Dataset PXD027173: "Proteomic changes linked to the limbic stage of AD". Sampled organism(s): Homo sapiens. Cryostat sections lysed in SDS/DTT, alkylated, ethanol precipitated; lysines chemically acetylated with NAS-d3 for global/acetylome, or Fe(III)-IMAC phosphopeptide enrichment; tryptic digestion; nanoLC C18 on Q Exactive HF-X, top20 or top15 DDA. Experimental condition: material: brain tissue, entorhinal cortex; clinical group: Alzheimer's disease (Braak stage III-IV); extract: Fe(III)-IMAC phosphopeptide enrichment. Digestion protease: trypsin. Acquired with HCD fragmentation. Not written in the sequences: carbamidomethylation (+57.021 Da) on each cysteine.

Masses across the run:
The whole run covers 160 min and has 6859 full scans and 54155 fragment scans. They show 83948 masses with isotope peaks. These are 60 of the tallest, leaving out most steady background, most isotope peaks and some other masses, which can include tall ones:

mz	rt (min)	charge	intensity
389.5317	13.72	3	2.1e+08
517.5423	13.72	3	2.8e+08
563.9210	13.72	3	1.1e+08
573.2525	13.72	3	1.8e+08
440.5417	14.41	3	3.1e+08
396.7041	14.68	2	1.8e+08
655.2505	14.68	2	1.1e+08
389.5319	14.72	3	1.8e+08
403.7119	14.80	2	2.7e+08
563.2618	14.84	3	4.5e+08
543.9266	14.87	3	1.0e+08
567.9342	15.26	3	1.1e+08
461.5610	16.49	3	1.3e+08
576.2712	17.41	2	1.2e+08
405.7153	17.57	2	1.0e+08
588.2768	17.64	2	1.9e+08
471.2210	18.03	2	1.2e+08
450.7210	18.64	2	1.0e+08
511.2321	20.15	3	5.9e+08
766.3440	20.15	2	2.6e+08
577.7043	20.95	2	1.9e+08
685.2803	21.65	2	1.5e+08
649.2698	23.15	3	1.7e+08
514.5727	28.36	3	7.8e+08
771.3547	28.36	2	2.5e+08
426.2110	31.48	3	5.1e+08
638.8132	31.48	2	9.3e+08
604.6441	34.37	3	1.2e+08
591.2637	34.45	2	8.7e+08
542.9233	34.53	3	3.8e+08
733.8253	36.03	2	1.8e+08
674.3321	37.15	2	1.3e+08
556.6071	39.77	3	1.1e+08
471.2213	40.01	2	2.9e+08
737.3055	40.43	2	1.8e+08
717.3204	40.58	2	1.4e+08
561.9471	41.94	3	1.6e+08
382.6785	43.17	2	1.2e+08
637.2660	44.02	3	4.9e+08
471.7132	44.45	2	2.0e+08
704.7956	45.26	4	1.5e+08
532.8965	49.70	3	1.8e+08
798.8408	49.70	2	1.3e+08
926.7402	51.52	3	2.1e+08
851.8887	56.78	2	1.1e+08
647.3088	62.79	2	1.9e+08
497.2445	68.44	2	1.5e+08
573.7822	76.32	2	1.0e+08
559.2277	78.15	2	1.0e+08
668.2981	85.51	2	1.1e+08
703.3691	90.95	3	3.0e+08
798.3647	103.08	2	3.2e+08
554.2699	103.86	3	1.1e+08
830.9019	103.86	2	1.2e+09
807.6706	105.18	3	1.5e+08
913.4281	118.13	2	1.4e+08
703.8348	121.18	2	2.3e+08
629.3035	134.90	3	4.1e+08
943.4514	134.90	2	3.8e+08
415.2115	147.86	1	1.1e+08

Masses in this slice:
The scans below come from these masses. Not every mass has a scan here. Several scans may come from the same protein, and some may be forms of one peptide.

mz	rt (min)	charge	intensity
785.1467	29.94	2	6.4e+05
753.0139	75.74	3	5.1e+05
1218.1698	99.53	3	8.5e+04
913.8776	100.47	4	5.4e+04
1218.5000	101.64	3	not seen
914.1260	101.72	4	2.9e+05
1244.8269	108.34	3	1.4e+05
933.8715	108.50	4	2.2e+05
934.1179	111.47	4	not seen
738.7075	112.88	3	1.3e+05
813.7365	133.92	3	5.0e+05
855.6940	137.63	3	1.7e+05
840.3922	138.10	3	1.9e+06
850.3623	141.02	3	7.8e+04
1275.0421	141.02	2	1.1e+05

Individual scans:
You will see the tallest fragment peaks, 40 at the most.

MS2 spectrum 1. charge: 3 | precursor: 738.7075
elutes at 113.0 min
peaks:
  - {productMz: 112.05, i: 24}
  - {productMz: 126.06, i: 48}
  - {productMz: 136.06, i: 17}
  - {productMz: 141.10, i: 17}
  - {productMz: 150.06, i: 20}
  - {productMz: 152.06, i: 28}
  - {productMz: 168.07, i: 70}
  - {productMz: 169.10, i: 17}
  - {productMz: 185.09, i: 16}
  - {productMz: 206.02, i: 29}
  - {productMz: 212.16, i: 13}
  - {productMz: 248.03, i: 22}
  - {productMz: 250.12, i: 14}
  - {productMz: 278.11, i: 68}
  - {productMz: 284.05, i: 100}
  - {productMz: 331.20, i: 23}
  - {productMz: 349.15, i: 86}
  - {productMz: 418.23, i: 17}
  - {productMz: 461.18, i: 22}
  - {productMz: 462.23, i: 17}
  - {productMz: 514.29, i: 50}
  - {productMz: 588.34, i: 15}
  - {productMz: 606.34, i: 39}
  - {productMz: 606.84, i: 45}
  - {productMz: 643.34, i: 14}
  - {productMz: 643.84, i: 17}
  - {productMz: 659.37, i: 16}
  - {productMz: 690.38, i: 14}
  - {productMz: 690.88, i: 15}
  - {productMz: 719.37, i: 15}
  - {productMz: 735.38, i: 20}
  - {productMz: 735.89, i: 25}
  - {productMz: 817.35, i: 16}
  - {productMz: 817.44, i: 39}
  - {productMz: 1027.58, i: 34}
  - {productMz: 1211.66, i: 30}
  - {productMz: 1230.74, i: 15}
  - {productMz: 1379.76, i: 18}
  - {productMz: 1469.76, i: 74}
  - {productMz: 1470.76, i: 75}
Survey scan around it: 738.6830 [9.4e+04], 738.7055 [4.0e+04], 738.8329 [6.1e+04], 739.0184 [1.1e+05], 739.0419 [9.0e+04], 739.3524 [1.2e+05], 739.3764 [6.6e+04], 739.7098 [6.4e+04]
Peak labels: y(3) = 331.20 | y(4) = 418.23 | b(4) = 461.18 | y(11)^2 = 514.29 | y(6) = 588.34 | y(13)^2 = 606.34 | y(13)^2+i = 606.84 | y(7) = 659.37 | y(15)^2 = 690.38 | y(15)^2+i = 690.88 | b(8)-18 = 817.35 | y(9) = 817.44 | y(11) = 1027.58 | y(13) = 1211.66 | y(15) = 1379.76
Match: PS[+79.9663]PVSSTVPAPSPLSAAAVSPSK (prob. 45%); alternatively PSPVSS[+79.9663]TVPAPSPLSAAAVSPSK (prob. 25%); alternatively PSPVS[+79.9663]STVPAPSPLSAAAVSPSK (prob. 20%); alternatively other (prob. 10%)
The doubt is over which residue is modified.

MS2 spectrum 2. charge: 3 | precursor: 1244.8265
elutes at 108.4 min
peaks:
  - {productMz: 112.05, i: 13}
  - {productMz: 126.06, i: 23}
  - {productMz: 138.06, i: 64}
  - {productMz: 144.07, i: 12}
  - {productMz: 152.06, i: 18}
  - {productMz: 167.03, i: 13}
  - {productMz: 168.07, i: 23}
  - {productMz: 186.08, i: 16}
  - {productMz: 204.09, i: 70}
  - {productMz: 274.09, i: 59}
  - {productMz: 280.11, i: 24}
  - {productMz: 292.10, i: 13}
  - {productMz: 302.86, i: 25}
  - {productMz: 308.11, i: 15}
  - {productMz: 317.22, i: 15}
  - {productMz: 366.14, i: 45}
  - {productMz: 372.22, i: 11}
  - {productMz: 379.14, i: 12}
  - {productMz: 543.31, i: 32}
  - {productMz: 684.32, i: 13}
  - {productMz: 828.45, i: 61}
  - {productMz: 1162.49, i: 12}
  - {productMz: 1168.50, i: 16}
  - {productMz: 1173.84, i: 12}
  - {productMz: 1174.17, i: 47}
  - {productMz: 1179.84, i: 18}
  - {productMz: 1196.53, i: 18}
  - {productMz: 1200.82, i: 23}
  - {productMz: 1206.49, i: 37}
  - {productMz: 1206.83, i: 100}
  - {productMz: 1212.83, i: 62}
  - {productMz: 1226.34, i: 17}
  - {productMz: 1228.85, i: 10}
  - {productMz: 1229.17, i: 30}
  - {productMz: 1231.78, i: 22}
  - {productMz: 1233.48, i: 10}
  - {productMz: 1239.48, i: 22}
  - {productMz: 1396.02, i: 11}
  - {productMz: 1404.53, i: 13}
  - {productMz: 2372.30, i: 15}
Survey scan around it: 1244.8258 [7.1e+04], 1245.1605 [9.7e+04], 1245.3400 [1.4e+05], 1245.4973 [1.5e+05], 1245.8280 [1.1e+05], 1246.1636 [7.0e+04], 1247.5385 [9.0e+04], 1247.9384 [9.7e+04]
Peak labels: a(2) = 280.11 | b(2) = 308.11 | y(3) = 317.22 | b(3) = 379.14 | y(5) = 543.31 | y(8) = 828.45
Match: CFADS[+79.9663]LEQTNHEKDSESSNDDTS[+79.9663]FPSTPEGIK (prob. 10%); alternatively CFADS[+79.9663]LEQTNHEKDSESSNDDT[+79.9663]SFPSTPEGIK (prob. 5%); alternatively CFADS[+79.9663]LEQTNHEKDS[+79.9663]ESSNDDTSFPSTPEGIK (prob. 5%); alternatively CFADS[+79.9663]LEQTNHEKDSES[+79.9663]SNDDTSFPSTPEGIK (prob. 5%); alternatively other (prob. 75%)
The doubt is over which residue is modified.

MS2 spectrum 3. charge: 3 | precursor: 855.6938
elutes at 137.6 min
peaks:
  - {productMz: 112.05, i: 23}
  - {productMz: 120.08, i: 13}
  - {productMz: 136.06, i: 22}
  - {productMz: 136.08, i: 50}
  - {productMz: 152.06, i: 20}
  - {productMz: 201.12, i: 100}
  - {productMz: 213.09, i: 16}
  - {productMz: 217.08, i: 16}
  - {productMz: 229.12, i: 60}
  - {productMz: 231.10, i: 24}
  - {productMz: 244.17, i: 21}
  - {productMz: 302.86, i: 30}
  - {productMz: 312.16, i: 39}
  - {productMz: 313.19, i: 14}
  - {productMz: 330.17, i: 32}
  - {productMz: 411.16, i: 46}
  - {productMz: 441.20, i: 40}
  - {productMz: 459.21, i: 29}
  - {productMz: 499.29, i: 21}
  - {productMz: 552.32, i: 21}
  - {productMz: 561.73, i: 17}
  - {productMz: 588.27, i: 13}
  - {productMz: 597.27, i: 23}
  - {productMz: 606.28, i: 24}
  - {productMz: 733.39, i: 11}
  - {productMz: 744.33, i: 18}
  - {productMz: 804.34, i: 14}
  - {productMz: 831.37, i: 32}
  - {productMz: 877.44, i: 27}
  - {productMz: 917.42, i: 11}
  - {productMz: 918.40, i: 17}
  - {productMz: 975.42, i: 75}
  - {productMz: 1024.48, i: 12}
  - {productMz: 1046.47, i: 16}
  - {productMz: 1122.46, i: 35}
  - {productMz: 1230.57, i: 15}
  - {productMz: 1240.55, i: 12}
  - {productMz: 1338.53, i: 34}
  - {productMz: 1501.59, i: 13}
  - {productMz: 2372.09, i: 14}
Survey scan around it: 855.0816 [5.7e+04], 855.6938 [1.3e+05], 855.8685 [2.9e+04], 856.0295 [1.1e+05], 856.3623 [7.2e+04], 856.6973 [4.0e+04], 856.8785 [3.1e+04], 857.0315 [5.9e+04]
Peak labels: imm F = 120.08 | imm Y = 136.08 | a(2) = 201.12 | internal TE-18 = 213.09 | internal SE = 217.08 | b(2) = 229.12 | internal TE = 231.10 | y(2) = 244.17 | b(3)-18 = 312.16 | y(3)-98 = 313.19 | b(3) = 330.17 | y(3) = 411.16 | b(4)-18 = 441.20 | b(4) = 459.21 | y(5)-98 = 499.29 | y(10)^2 = 561.73 | b(5)-18 = 588.27 | y(5) = 597.27 | b(5) = 606.28 | y(7)-98 = 733.39 | y(6) = 744.33 | b(7)-18 = 804.34 | y(7) = 831.37 | y(9)-98 = 877.44 | b(8)-18 = 917.42 | y(8) = 918.40 | y(9) = 975.42 | y(10)-98 = 1024.48 | b(9)-18 = 1046.47 | y(10) = 1122.46 | y(12)-98 = 1240.55 | y(12) = 1338.53 | y(13) = 1501.59
Match: DLTEFSELEYSEM[+15.9949]GSSFSVS[+79.9663]PK (prob. 99%)

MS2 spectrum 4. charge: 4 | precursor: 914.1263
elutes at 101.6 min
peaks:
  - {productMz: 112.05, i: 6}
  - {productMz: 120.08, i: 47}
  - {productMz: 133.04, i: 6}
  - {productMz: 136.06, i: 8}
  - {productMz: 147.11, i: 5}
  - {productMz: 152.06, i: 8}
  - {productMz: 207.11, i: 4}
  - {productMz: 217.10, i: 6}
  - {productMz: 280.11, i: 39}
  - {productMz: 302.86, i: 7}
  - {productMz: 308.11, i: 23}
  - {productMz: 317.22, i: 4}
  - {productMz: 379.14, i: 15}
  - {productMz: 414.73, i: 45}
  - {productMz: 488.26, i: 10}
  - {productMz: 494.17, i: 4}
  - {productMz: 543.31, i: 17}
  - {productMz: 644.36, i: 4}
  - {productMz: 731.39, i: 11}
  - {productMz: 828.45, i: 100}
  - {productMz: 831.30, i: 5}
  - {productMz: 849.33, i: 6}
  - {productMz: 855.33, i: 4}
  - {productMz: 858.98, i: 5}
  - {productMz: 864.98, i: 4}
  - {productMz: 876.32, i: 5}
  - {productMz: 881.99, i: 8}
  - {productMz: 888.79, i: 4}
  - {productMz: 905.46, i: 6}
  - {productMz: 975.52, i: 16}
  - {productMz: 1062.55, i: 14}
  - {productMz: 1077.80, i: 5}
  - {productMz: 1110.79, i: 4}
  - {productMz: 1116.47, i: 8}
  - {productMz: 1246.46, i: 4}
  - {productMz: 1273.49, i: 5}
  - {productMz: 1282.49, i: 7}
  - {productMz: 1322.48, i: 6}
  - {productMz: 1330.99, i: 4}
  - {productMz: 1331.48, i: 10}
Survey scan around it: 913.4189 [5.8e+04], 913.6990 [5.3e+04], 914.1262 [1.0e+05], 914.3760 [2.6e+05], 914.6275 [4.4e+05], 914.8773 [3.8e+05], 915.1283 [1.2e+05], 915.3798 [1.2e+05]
Peak labels: imm F = 120.08 | a(1) = 133.04 | y(1) = 147.11 | a(2) = 280.11 | b(2) = 308.11 | y(3) = 317.22 | b(3) = 379.14 | y(8)^2 = 414.73 | y(9)^2 = 488.26 | b(4) = 494.17 | y(5) = 543.31 | y(6) = 644.36 | y(7) = 731.39 | y(8) = 828.45 | y(9) = 975.52 | y(10) = 1062.55 | b(23)-17^2 = 1330.99 | b(23)-17^2+i = 1331.48
Match: CFADSLEQTNHEKDS[+79.9663]ESSNDDTSFPSTPEGIK selected as M+1 (prob. 15%); alternatively CFADS[+79.9663]LEQTNHEKDSESSNDDTSFPSTPEGIK selected as M+1 (prob. 15%); alternatively CFADSLEQTNHEKDSES[+79.9663]SNDDTSFPSTPEGIK selected as M+1 (prob. 15%); alternatively CFADSLEQTNHEKDSESS[+79.9663]NDDTSFPSTPEGIK selected as M+1 (prob. 15%); alternatively other (prob. 40%)
The doubt is over which residue is modified.

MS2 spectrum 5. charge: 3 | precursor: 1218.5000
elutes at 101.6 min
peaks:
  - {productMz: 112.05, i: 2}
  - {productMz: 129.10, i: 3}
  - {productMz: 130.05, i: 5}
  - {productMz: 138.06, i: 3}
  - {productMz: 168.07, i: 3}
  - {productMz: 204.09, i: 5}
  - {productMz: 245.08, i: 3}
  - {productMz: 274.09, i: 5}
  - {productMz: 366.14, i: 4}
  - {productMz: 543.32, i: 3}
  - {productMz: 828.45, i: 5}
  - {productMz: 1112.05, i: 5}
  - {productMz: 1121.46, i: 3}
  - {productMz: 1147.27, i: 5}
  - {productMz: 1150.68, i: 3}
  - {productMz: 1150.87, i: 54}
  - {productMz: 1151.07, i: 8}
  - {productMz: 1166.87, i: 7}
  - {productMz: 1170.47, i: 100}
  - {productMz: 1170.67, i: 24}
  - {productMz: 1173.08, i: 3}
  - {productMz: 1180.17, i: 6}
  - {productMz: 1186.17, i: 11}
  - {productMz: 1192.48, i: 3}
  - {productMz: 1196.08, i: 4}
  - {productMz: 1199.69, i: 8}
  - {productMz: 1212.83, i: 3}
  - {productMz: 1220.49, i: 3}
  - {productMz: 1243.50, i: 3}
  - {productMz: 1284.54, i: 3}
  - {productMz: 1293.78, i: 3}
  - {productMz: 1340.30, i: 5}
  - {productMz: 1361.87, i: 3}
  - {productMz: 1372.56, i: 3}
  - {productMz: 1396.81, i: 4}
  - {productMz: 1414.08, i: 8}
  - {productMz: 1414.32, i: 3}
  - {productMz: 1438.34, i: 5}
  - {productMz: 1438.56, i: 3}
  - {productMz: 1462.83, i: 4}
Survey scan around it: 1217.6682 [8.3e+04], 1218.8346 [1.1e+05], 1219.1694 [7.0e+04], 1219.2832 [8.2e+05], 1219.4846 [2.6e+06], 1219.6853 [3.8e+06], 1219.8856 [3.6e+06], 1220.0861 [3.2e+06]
Peak labels: y(1)-18 = 129.10 | y(5) = 543.32 | y(8) = 828.45
Match: CFADSLEQTNHEKDSESSNDDTS[+79.9663]FPSTPEGIK selected as M+1 (prob. 15%); alternatively CFADS[+79.9663]LEQTNHEKDSESSNDDTSFPSTPEGIK selected as M+1 (prob. 5%); alternatively CFADSLEQTNHEKDSESS[+79.9663]NDDTSFPSTPEGIK selected as M+1 (prob. 5%); alternatively CFADSLEQTNHEKDSES[+79.9663]SNDDTSFPSTPEGIK selected as M+1 (prob. 5%); alternatively other (prob. 70%)
The doubt is over which residue is modified.

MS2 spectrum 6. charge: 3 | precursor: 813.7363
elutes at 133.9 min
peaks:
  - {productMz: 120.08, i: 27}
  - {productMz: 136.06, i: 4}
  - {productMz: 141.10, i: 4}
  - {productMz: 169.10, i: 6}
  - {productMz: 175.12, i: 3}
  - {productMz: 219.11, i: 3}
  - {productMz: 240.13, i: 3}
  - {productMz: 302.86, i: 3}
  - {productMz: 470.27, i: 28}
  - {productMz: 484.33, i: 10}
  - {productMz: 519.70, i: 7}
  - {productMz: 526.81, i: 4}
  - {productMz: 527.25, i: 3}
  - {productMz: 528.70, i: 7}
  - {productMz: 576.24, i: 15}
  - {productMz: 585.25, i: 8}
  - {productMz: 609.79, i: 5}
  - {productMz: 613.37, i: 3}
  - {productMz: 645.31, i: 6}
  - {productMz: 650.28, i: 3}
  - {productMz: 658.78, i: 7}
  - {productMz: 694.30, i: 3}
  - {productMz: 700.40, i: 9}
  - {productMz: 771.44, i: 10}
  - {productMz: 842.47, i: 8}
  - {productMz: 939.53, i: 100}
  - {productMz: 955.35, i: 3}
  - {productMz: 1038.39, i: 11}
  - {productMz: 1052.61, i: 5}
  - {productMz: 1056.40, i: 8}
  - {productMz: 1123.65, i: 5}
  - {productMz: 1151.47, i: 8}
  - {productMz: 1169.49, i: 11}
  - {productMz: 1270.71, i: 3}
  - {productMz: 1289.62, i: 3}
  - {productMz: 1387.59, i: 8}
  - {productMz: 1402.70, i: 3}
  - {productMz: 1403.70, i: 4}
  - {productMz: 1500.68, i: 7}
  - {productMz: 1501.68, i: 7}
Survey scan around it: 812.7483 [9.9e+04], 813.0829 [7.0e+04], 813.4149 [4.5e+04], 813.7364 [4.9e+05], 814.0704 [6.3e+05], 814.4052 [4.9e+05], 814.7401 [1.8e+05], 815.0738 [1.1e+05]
Peak labels: imm F = 120.08 | internal PA-28 = 141.10 | internal PA = 169.10 | y(1) = 175.12 | internal FA = 219.11 | internal PAA = 240.13 | y(9)^2 = 470.27 | y(4) = 484.33 | b(10)-18^2 = 519.70 | y(10)^2 = 526.81 | b(10)^2 = 528.70 | b(11)-18^2 = 576.24 | b(11)^2 = 585.25 | b(12)-98^2 = 609.79 | y(5) = 613.37 | b(13)-98^2 = 645.31 | b(12)^2 = 658.78 | b(13)^2 = 694.30 | y(6) = 700.40 | y(7) = 771.44 | y(8) = 842.47 | y(9) = 939.53 | b(9) = 955.35 | b(10)-18 = 1038.39 | y(10) = 1052.61 | b(10) = 1056.40 | y(11) = 1123.65 | b(11)-18 = 1151.47 | b(11) = 1169.49 | y(12) = 1270.71 | b(13)-98 = 1289.62 | b(13) = 1387.59 | b(14)-98 = 1402.70 | b(14)-98+i = 1403.70 | b(14) = 1500.68 | b(14)+i = 1501.68
Match: RGSSGS[+79.9663]VDETLFALPAASEPVIR (prob. 40%); alternatively RGSS[+79.9663]GSVDETLFALPAASEPVIR (prob. 30%); alternatively RGS[+79.9663]SGSVDETLFALPAASEPVIR (prob. 30%)
The doubt is over which residue is modified.

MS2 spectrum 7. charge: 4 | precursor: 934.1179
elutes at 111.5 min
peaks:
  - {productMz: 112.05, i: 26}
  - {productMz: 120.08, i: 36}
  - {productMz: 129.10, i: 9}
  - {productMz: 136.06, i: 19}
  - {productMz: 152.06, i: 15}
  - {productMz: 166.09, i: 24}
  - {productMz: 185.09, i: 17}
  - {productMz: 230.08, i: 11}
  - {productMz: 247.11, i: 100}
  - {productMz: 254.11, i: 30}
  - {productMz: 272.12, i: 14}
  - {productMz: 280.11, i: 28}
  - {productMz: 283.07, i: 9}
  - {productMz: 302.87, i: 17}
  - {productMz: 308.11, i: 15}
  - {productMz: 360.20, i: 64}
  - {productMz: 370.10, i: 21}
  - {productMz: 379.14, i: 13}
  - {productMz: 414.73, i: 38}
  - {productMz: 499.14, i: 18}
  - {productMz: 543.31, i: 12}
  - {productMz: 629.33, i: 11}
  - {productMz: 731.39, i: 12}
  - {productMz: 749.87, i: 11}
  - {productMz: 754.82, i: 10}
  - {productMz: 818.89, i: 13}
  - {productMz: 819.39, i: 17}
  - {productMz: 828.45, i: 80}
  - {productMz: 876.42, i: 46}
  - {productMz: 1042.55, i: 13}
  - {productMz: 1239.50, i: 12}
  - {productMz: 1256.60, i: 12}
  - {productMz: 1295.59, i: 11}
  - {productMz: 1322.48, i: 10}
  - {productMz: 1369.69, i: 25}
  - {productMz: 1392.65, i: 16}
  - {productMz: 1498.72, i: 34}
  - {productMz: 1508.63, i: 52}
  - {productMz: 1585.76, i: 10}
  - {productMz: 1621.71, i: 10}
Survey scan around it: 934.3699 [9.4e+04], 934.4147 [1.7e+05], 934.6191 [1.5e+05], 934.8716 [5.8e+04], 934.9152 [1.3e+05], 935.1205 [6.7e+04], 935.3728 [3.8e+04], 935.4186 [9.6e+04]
Peak labels: no assignments
Match: no peptide assigned

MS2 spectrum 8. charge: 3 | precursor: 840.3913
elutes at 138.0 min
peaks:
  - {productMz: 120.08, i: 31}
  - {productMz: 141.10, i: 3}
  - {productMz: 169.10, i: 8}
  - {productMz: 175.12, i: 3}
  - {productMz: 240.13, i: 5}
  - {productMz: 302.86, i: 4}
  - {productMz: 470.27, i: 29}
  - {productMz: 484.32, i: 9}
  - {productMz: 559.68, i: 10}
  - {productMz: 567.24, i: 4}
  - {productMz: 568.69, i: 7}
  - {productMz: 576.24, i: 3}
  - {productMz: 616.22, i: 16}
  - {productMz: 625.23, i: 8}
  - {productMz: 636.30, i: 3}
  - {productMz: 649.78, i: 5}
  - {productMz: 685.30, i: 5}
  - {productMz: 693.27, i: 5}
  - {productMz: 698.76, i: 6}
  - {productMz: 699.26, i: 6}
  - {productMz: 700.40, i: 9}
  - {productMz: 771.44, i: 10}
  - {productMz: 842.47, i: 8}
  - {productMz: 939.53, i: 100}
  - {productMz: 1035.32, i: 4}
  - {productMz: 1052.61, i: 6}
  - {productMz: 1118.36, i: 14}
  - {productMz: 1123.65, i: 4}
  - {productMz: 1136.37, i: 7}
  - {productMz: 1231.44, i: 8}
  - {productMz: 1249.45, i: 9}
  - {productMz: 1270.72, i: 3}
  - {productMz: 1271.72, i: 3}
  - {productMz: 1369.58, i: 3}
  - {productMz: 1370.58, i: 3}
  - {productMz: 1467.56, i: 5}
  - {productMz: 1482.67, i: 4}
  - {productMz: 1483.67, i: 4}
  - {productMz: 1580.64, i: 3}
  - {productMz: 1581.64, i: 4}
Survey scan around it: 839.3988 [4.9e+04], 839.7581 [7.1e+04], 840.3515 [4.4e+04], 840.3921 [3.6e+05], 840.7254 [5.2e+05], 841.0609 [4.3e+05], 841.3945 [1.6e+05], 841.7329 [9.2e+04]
Peak labels: imm F = 120.08 | internal PA-28 = 141.10 | internal PA = 169.10 | y(1) = 175.12 | internal PAA = 240.13 | y(9)^2 = 470.27 | y(4) = 484.32 | b(10)-18^2 = 559.68 | b(10)^2 = 568.69 | b(11)-98^2 = 576.24 | b(11)-18^2 = 616.22 | b(11)^2 = 625.23 | b(12)-98^2 = 649.78 | b(13)-98^2 = 685.30 | b(7)-98 = 693.27 | b(12)^2 = 698.76 | b(12)^2+i = 699.26 | y(6) = 700.40 | y(7) = 771.44 | y(8) = 842.47 | y(9) = 939.53 | b(9) = 1035.32 | y(10) = 1052.61 | b(10)-18 = 1118.36 | y(11) = 1123.65 | b(10) = 1136.37 | b(11)-18 = 1231.44 | b(11) = 1249.45 | y(12) = 1270.72 | y(12)+i = 1271.72 | b(13)-98 = 1369.58 | b(13)-98+i = 1370.58 | b(13) = 1467.56 | b(14)-98 = 1482.67 | b(14)-98+i = 1483.67 | b(14) = 1580.64 | b(14)+i = 1581.64
Match: RGS[+79.9663]SGS[+79.9663]VDETLFALPAASEPVIR (prob. 35%); alternatively RGSS[+79.9663]GS[+79.9663]VDETLFALPAASEPVIR (prob. 35%); alternatively RGS[+79.9663]S[+79.9663]GSVDETLFALPAASEPVIR (prob. 30%)
The doubt is over which residue is modified.

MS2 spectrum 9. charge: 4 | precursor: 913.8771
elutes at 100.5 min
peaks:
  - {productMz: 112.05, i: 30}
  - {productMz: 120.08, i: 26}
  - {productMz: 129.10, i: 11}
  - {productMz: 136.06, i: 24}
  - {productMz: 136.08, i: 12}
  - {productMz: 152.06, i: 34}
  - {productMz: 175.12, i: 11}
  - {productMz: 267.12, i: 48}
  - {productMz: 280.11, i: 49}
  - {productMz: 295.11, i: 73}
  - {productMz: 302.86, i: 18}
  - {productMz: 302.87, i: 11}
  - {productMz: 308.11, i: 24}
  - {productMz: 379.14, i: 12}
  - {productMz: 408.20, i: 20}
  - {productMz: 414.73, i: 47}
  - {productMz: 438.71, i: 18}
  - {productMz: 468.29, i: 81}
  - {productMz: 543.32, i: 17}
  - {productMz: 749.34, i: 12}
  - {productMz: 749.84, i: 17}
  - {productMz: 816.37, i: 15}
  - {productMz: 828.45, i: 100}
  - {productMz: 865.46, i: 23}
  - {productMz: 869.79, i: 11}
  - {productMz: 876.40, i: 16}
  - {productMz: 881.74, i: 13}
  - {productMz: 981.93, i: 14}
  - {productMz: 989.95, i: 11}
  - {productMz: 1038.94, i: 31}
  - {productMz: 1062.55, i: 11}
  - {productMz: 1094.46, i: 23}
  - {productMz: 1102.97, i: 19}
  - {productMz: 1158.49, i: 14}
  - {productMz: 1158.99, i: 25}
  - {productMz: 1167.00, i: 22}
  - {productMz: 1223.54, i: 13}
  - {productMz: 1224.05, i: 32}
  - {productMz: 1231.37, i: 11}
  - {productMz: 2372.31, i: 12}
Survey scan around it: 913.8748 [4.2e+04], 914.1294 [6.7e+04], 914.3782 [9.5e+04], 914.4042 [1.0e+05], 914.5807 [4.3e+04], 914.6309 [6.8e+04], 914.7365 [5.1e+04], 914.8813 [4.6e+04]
Peak labels: imm F = 120.08 | y(1)-18 = 129.10 | a(2) = 280.11 | b(2) = 308.11 | b(3) = 379.14 | y(8)^2 = 414.73 | y(5) = 543.32 | y(8) = 828.45 | y(10) = 1062.55
Match: CFADS[+79.9663]LEQTNHEKDSESSNDDTSFPSTPEGIK (prob. 15%); alternatively CFADSLEQTNHEKDS[+79.9663]ESSNDDTSFPSTPEGIK (prob. 10%); alternatively CFADSLEQTNHEKDSES[+79.9663]SNDDTSFPSTPEGIK (prob. 10%); alternatively CFADSLEQTNHEKDSESS[+79.9663]NDDTSFPSTPEGIK (prob. 10%); alternatively other (prob. 55%)
The doubt is over which residue is modified.

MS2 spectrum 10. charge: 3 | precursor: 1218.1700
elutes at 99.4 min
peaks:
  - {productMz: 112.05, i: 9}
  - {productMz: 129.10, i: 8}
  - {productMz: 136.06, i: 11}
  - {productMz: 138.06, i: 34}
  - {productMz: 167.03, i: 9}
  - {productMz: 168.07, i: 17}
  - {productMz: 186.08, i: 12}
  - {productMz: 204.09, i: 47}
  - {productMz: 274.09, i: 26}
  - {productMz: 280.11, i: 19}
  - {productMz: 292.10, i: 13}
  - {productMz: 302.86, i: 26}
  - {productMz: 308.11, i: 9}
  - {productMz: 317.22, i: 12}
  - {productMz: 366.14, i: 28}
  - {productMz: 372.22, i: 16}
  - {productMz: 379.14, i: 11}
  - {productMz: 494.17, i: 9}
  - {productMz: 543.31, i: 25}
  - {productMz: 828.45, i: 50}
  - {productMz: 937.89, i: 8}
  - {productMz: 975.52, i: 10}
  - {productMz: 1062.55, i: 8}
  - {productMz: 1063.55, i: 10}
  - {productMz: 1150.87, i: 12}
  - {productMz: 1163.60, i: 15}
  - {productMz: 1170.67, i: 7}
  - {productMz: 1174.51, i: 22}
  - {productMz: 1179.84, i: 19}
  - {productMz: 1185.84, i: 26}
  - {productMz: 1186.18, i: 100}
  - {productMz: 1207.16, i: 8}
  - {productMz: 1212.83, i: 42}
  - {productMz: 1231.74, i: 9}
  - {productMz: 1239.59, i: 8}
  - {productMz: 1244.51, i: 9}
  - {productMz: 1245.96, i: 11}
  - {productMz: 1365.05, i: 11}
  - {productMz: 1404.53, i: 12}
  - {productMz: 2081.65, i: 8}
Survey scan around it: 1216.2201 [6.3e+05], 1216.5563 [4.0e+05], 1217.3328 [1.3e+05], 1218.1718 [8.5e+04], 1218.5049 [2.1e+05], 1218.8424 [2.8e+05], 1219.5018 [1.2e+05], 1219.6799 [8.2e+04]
Peak labels: y(1)-18 = 129.10 | a(2) = 280.11 | b(2) = 308.11 | y(3) = 317.22 | b(3) = 379.14 | b(4) = 494.17 | y(5) = 543.31 | y(8) = 828.45 | y(9) = 975.52 | y(10) = 1062.55 | y(11) = 1163.60 | b(24)-17^2 = 1404.53
Match: CFADS[+79.9663]LEQTNHEKDSESSNDDTSFPSTPEGIK (prob. 25%); alternatively CFADSLEQTNHEKDSESS[+79.9663]NDDTSFPSTPEGIK (prob. 20%); alternatively CFADSLEQTNHEKDS[+79.9663]ESSNDDTSFPSTPEGIK (prob. 20%); alternatively CFADSLEQTNHEKDSES[+79.9663]SNDDTSFPSTPEGIK (prob. 20%); alternatively other (prob. 15%)
The doubt is over which residue is modified.

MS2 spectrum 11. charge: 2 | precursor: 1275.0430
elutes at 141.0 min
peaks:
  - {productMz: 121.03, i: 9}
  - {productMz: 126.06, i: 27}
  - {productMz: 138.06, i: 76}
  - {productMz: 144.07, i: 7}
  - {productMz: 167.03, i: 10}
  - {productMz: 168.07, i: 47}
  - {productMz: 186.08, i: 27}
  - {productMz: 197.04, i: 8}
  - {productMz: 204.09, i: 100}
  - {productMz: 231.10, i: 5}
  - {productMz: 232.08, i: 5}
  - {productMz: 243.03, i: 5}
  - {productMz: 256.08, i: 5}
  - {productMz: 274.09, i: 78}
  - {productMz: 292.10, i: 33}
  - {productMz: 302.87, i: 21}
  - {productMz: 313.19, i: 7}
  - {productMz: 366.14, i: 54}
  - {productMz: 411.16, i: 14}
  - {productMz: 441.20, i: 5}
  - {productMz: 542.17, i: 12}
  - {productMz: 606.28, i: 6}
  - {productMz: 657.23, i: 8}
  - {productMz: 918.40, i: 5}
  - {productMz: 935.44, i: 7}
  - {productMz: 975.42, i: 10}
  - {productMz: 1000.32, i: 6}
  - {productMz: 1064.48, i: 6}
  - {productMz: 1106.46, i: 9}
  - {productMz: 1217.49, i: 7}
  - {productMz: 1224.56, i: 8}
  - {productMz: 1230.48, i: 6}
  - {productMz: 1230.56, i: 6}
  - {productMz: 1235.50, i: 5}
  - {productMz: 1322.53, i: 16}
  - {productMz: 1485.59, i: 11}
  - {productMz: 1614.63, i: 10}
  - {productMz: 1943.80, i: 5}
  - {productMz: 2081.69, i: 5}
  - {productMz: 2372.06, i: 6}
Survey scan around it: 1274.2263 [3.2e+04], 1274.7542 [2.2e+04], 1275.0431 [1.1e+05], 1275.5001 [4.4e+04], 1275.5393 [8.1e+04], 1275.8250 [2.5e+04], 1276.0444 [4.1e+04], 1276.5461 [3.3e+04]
Relative to scan 3, this peptide measures about 15.99 Da lighter. Shared peaks include that scan's b(5), y(3), y(8) and y(9). Shifted by that mass: that scan's y(10) to 1106.46, y(12) to 1322.53, y(13) to 1485.59.
Peak labels: y(3)-98 = 313.19 | y(3) = 411.16 | b(4)-18 = 441.20 | b(5) = 606.28 | y(8) = 918.40 | b(8) = 935.44 | y(9) = 975.42 | b(9) = 1064.48 | y(10) = 1106.46 | y(11)-18 = 1217.49 | y(12)-98 = 1224.56 | y(11) = 1235.50 | y(12) = 1322.53 | y(13) = 1485.59 | y(14) = 1614.63 | y(17) = 1943.80
Match: DLTEFSELEYSEMGSSFSVS[+79.9663]PK (prob. 90%)

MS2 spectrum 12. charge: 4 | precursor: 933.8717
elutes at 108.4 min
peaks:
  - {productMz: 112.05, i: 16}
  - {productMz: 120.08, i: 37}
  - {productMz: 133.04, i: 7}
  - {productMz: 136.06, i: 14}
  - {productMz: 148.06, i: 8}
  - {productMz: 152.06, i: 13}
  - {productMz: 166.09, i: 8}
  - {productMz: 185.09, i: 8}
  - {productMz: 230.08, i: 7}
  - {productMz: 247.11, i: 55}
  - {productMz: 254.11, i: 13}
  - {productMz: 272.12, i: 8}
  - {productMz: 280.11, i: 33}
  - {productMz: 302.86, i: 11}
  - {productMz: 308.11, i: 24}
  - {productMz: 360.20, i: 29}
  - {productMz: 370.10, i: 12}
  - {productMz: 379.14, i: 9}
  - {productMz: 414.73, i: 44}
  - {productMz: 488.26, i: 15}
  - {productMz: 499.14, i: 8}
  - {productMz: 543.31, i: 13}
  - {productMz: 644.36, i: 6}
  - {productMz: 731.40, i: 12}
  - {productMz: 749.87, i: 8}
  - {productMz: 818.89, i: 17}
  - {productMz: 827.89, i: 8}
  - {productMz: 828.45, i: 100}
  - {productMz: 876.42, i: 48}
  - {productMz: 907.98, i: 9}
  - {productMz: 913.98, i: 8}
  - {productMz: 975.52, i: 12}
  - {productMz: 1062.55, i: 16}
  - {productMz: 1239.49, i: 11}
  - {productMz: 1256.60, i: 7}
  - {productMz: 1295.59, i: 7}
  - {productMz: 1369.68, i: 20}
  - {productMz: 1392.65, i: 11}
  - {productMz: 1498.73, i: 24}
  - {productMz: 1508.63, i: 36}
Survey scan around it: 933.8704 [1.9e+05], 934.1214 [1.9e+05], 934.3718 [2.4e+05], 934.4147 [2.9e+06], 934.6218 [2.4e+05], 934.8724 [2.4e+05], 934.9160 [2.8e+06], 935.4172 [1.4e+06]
Peak labels: imm F = 120.08 | a(1) = 133.04 | internal PS = 185.09 | a(2) = 280.11 | b(2) = 308.11 | b(3) = 379.14 | y(8)^2 = 414.73 | y(9)^2 = 488.26 | y(5) = 543.31 | y(6) = 644.36 | y(7) = 731.40 | y(8) = 828.45 | y(9) = 975.52 | y(10) = 1062.55
Match: CFADS[+79.9663]LEQTNHEKDSES[+79.9663]SNDDTSFPSTPEGIK (prob. 15%); alternatively CFADS[+79.9663]LEQTNHEKDS[+79.9663]ESSNDDTSFPSTPEGIK (prob. 15%); alternatively CFADS[+79.9663]LEQTNHEKDSESS[+79.9663]NDDTSFPSTPEGIK (prob. 15%); alternatively CFADSLEQTNHEKDS[+79.9663]ES[+79.9663]SNDDTSFPSTPEGIK (prob. 5%); alternatively other (prob. 50%)
The doubt is over which residue is modified.

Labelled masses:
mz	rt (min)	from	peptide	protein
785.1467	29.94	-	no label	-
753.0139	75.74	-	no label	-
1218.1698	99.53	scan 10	CFADS[+79.9663]LEQTNHEKDSESSNDDTSFPSTPEGIK (only a guess)	RTN4, if the peptide is right
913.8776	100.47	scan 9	CFADS[+79.9663]LEQTNHEKDSESSNDDTSFPSTPEGIK (only a guess)	RTN4, if the peptide is right
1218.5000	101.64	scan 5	CFADSLEQTNHEKDSESSNDDTS[+79.9663]FPSTPEGIK selected as M+1 (only a guess)	RTN4, if the peptide is right
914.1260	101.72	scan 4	CFADSLEQTNHEKDS[+79.9663]ESSNDDTSFPSTPEGIK selected as M+1 (only a guess)	RTN4, if the peptide is right
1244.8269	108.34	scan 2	CFADS[+79.9663]LEQTNHEKDSESSNDDTS[+79.9663]FPSTPEGIK (only a guess)	RTN4, if the peptide is right
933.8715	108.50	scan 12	CFADS[+79.9663]LEQTNHEKDSES[+79.9663]SNDDTSFPSTPEGIK (only a guess)	RTN4, if the peptide is right
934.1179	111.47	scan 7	no label	-
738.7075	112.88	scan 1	PS[+79.9663]PVSSTVPAPSPLSAAAVSPSK (site uncertain)	RTN4
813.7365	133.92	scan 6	RGSSGS[+79.9663]VDETLFALPAASEPVIR (site uncertain)	RTN4
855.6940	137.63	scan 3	DLTEFSELEYSEM[+15.9949]GSSFSVS[+79.9663]PK	RTN4
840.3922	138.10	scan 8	RGS[+79.9663]SGS[+79.9663]VDETLFALPAASEPVIR (site uncertain)	RTN4
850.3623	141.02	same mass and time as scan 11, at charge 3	DLTEFSELEYSEMGSSFSVS[+79.9663]PK	RTN4
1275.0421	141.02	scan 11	DLTEFSELEYSEMGSSFSVS[+79.9663]PK	RTN4

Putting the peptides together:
- Scans 1, 3, 6, 8 and 11: 3 peptides of Reticulon-4 (RTN4, Q9NQC3). These scans cover residues 110-132, 179-201 and 288-309 of its 1192 residues. Scans 2, 4, 5, 9, 10 and 12 may belong here too.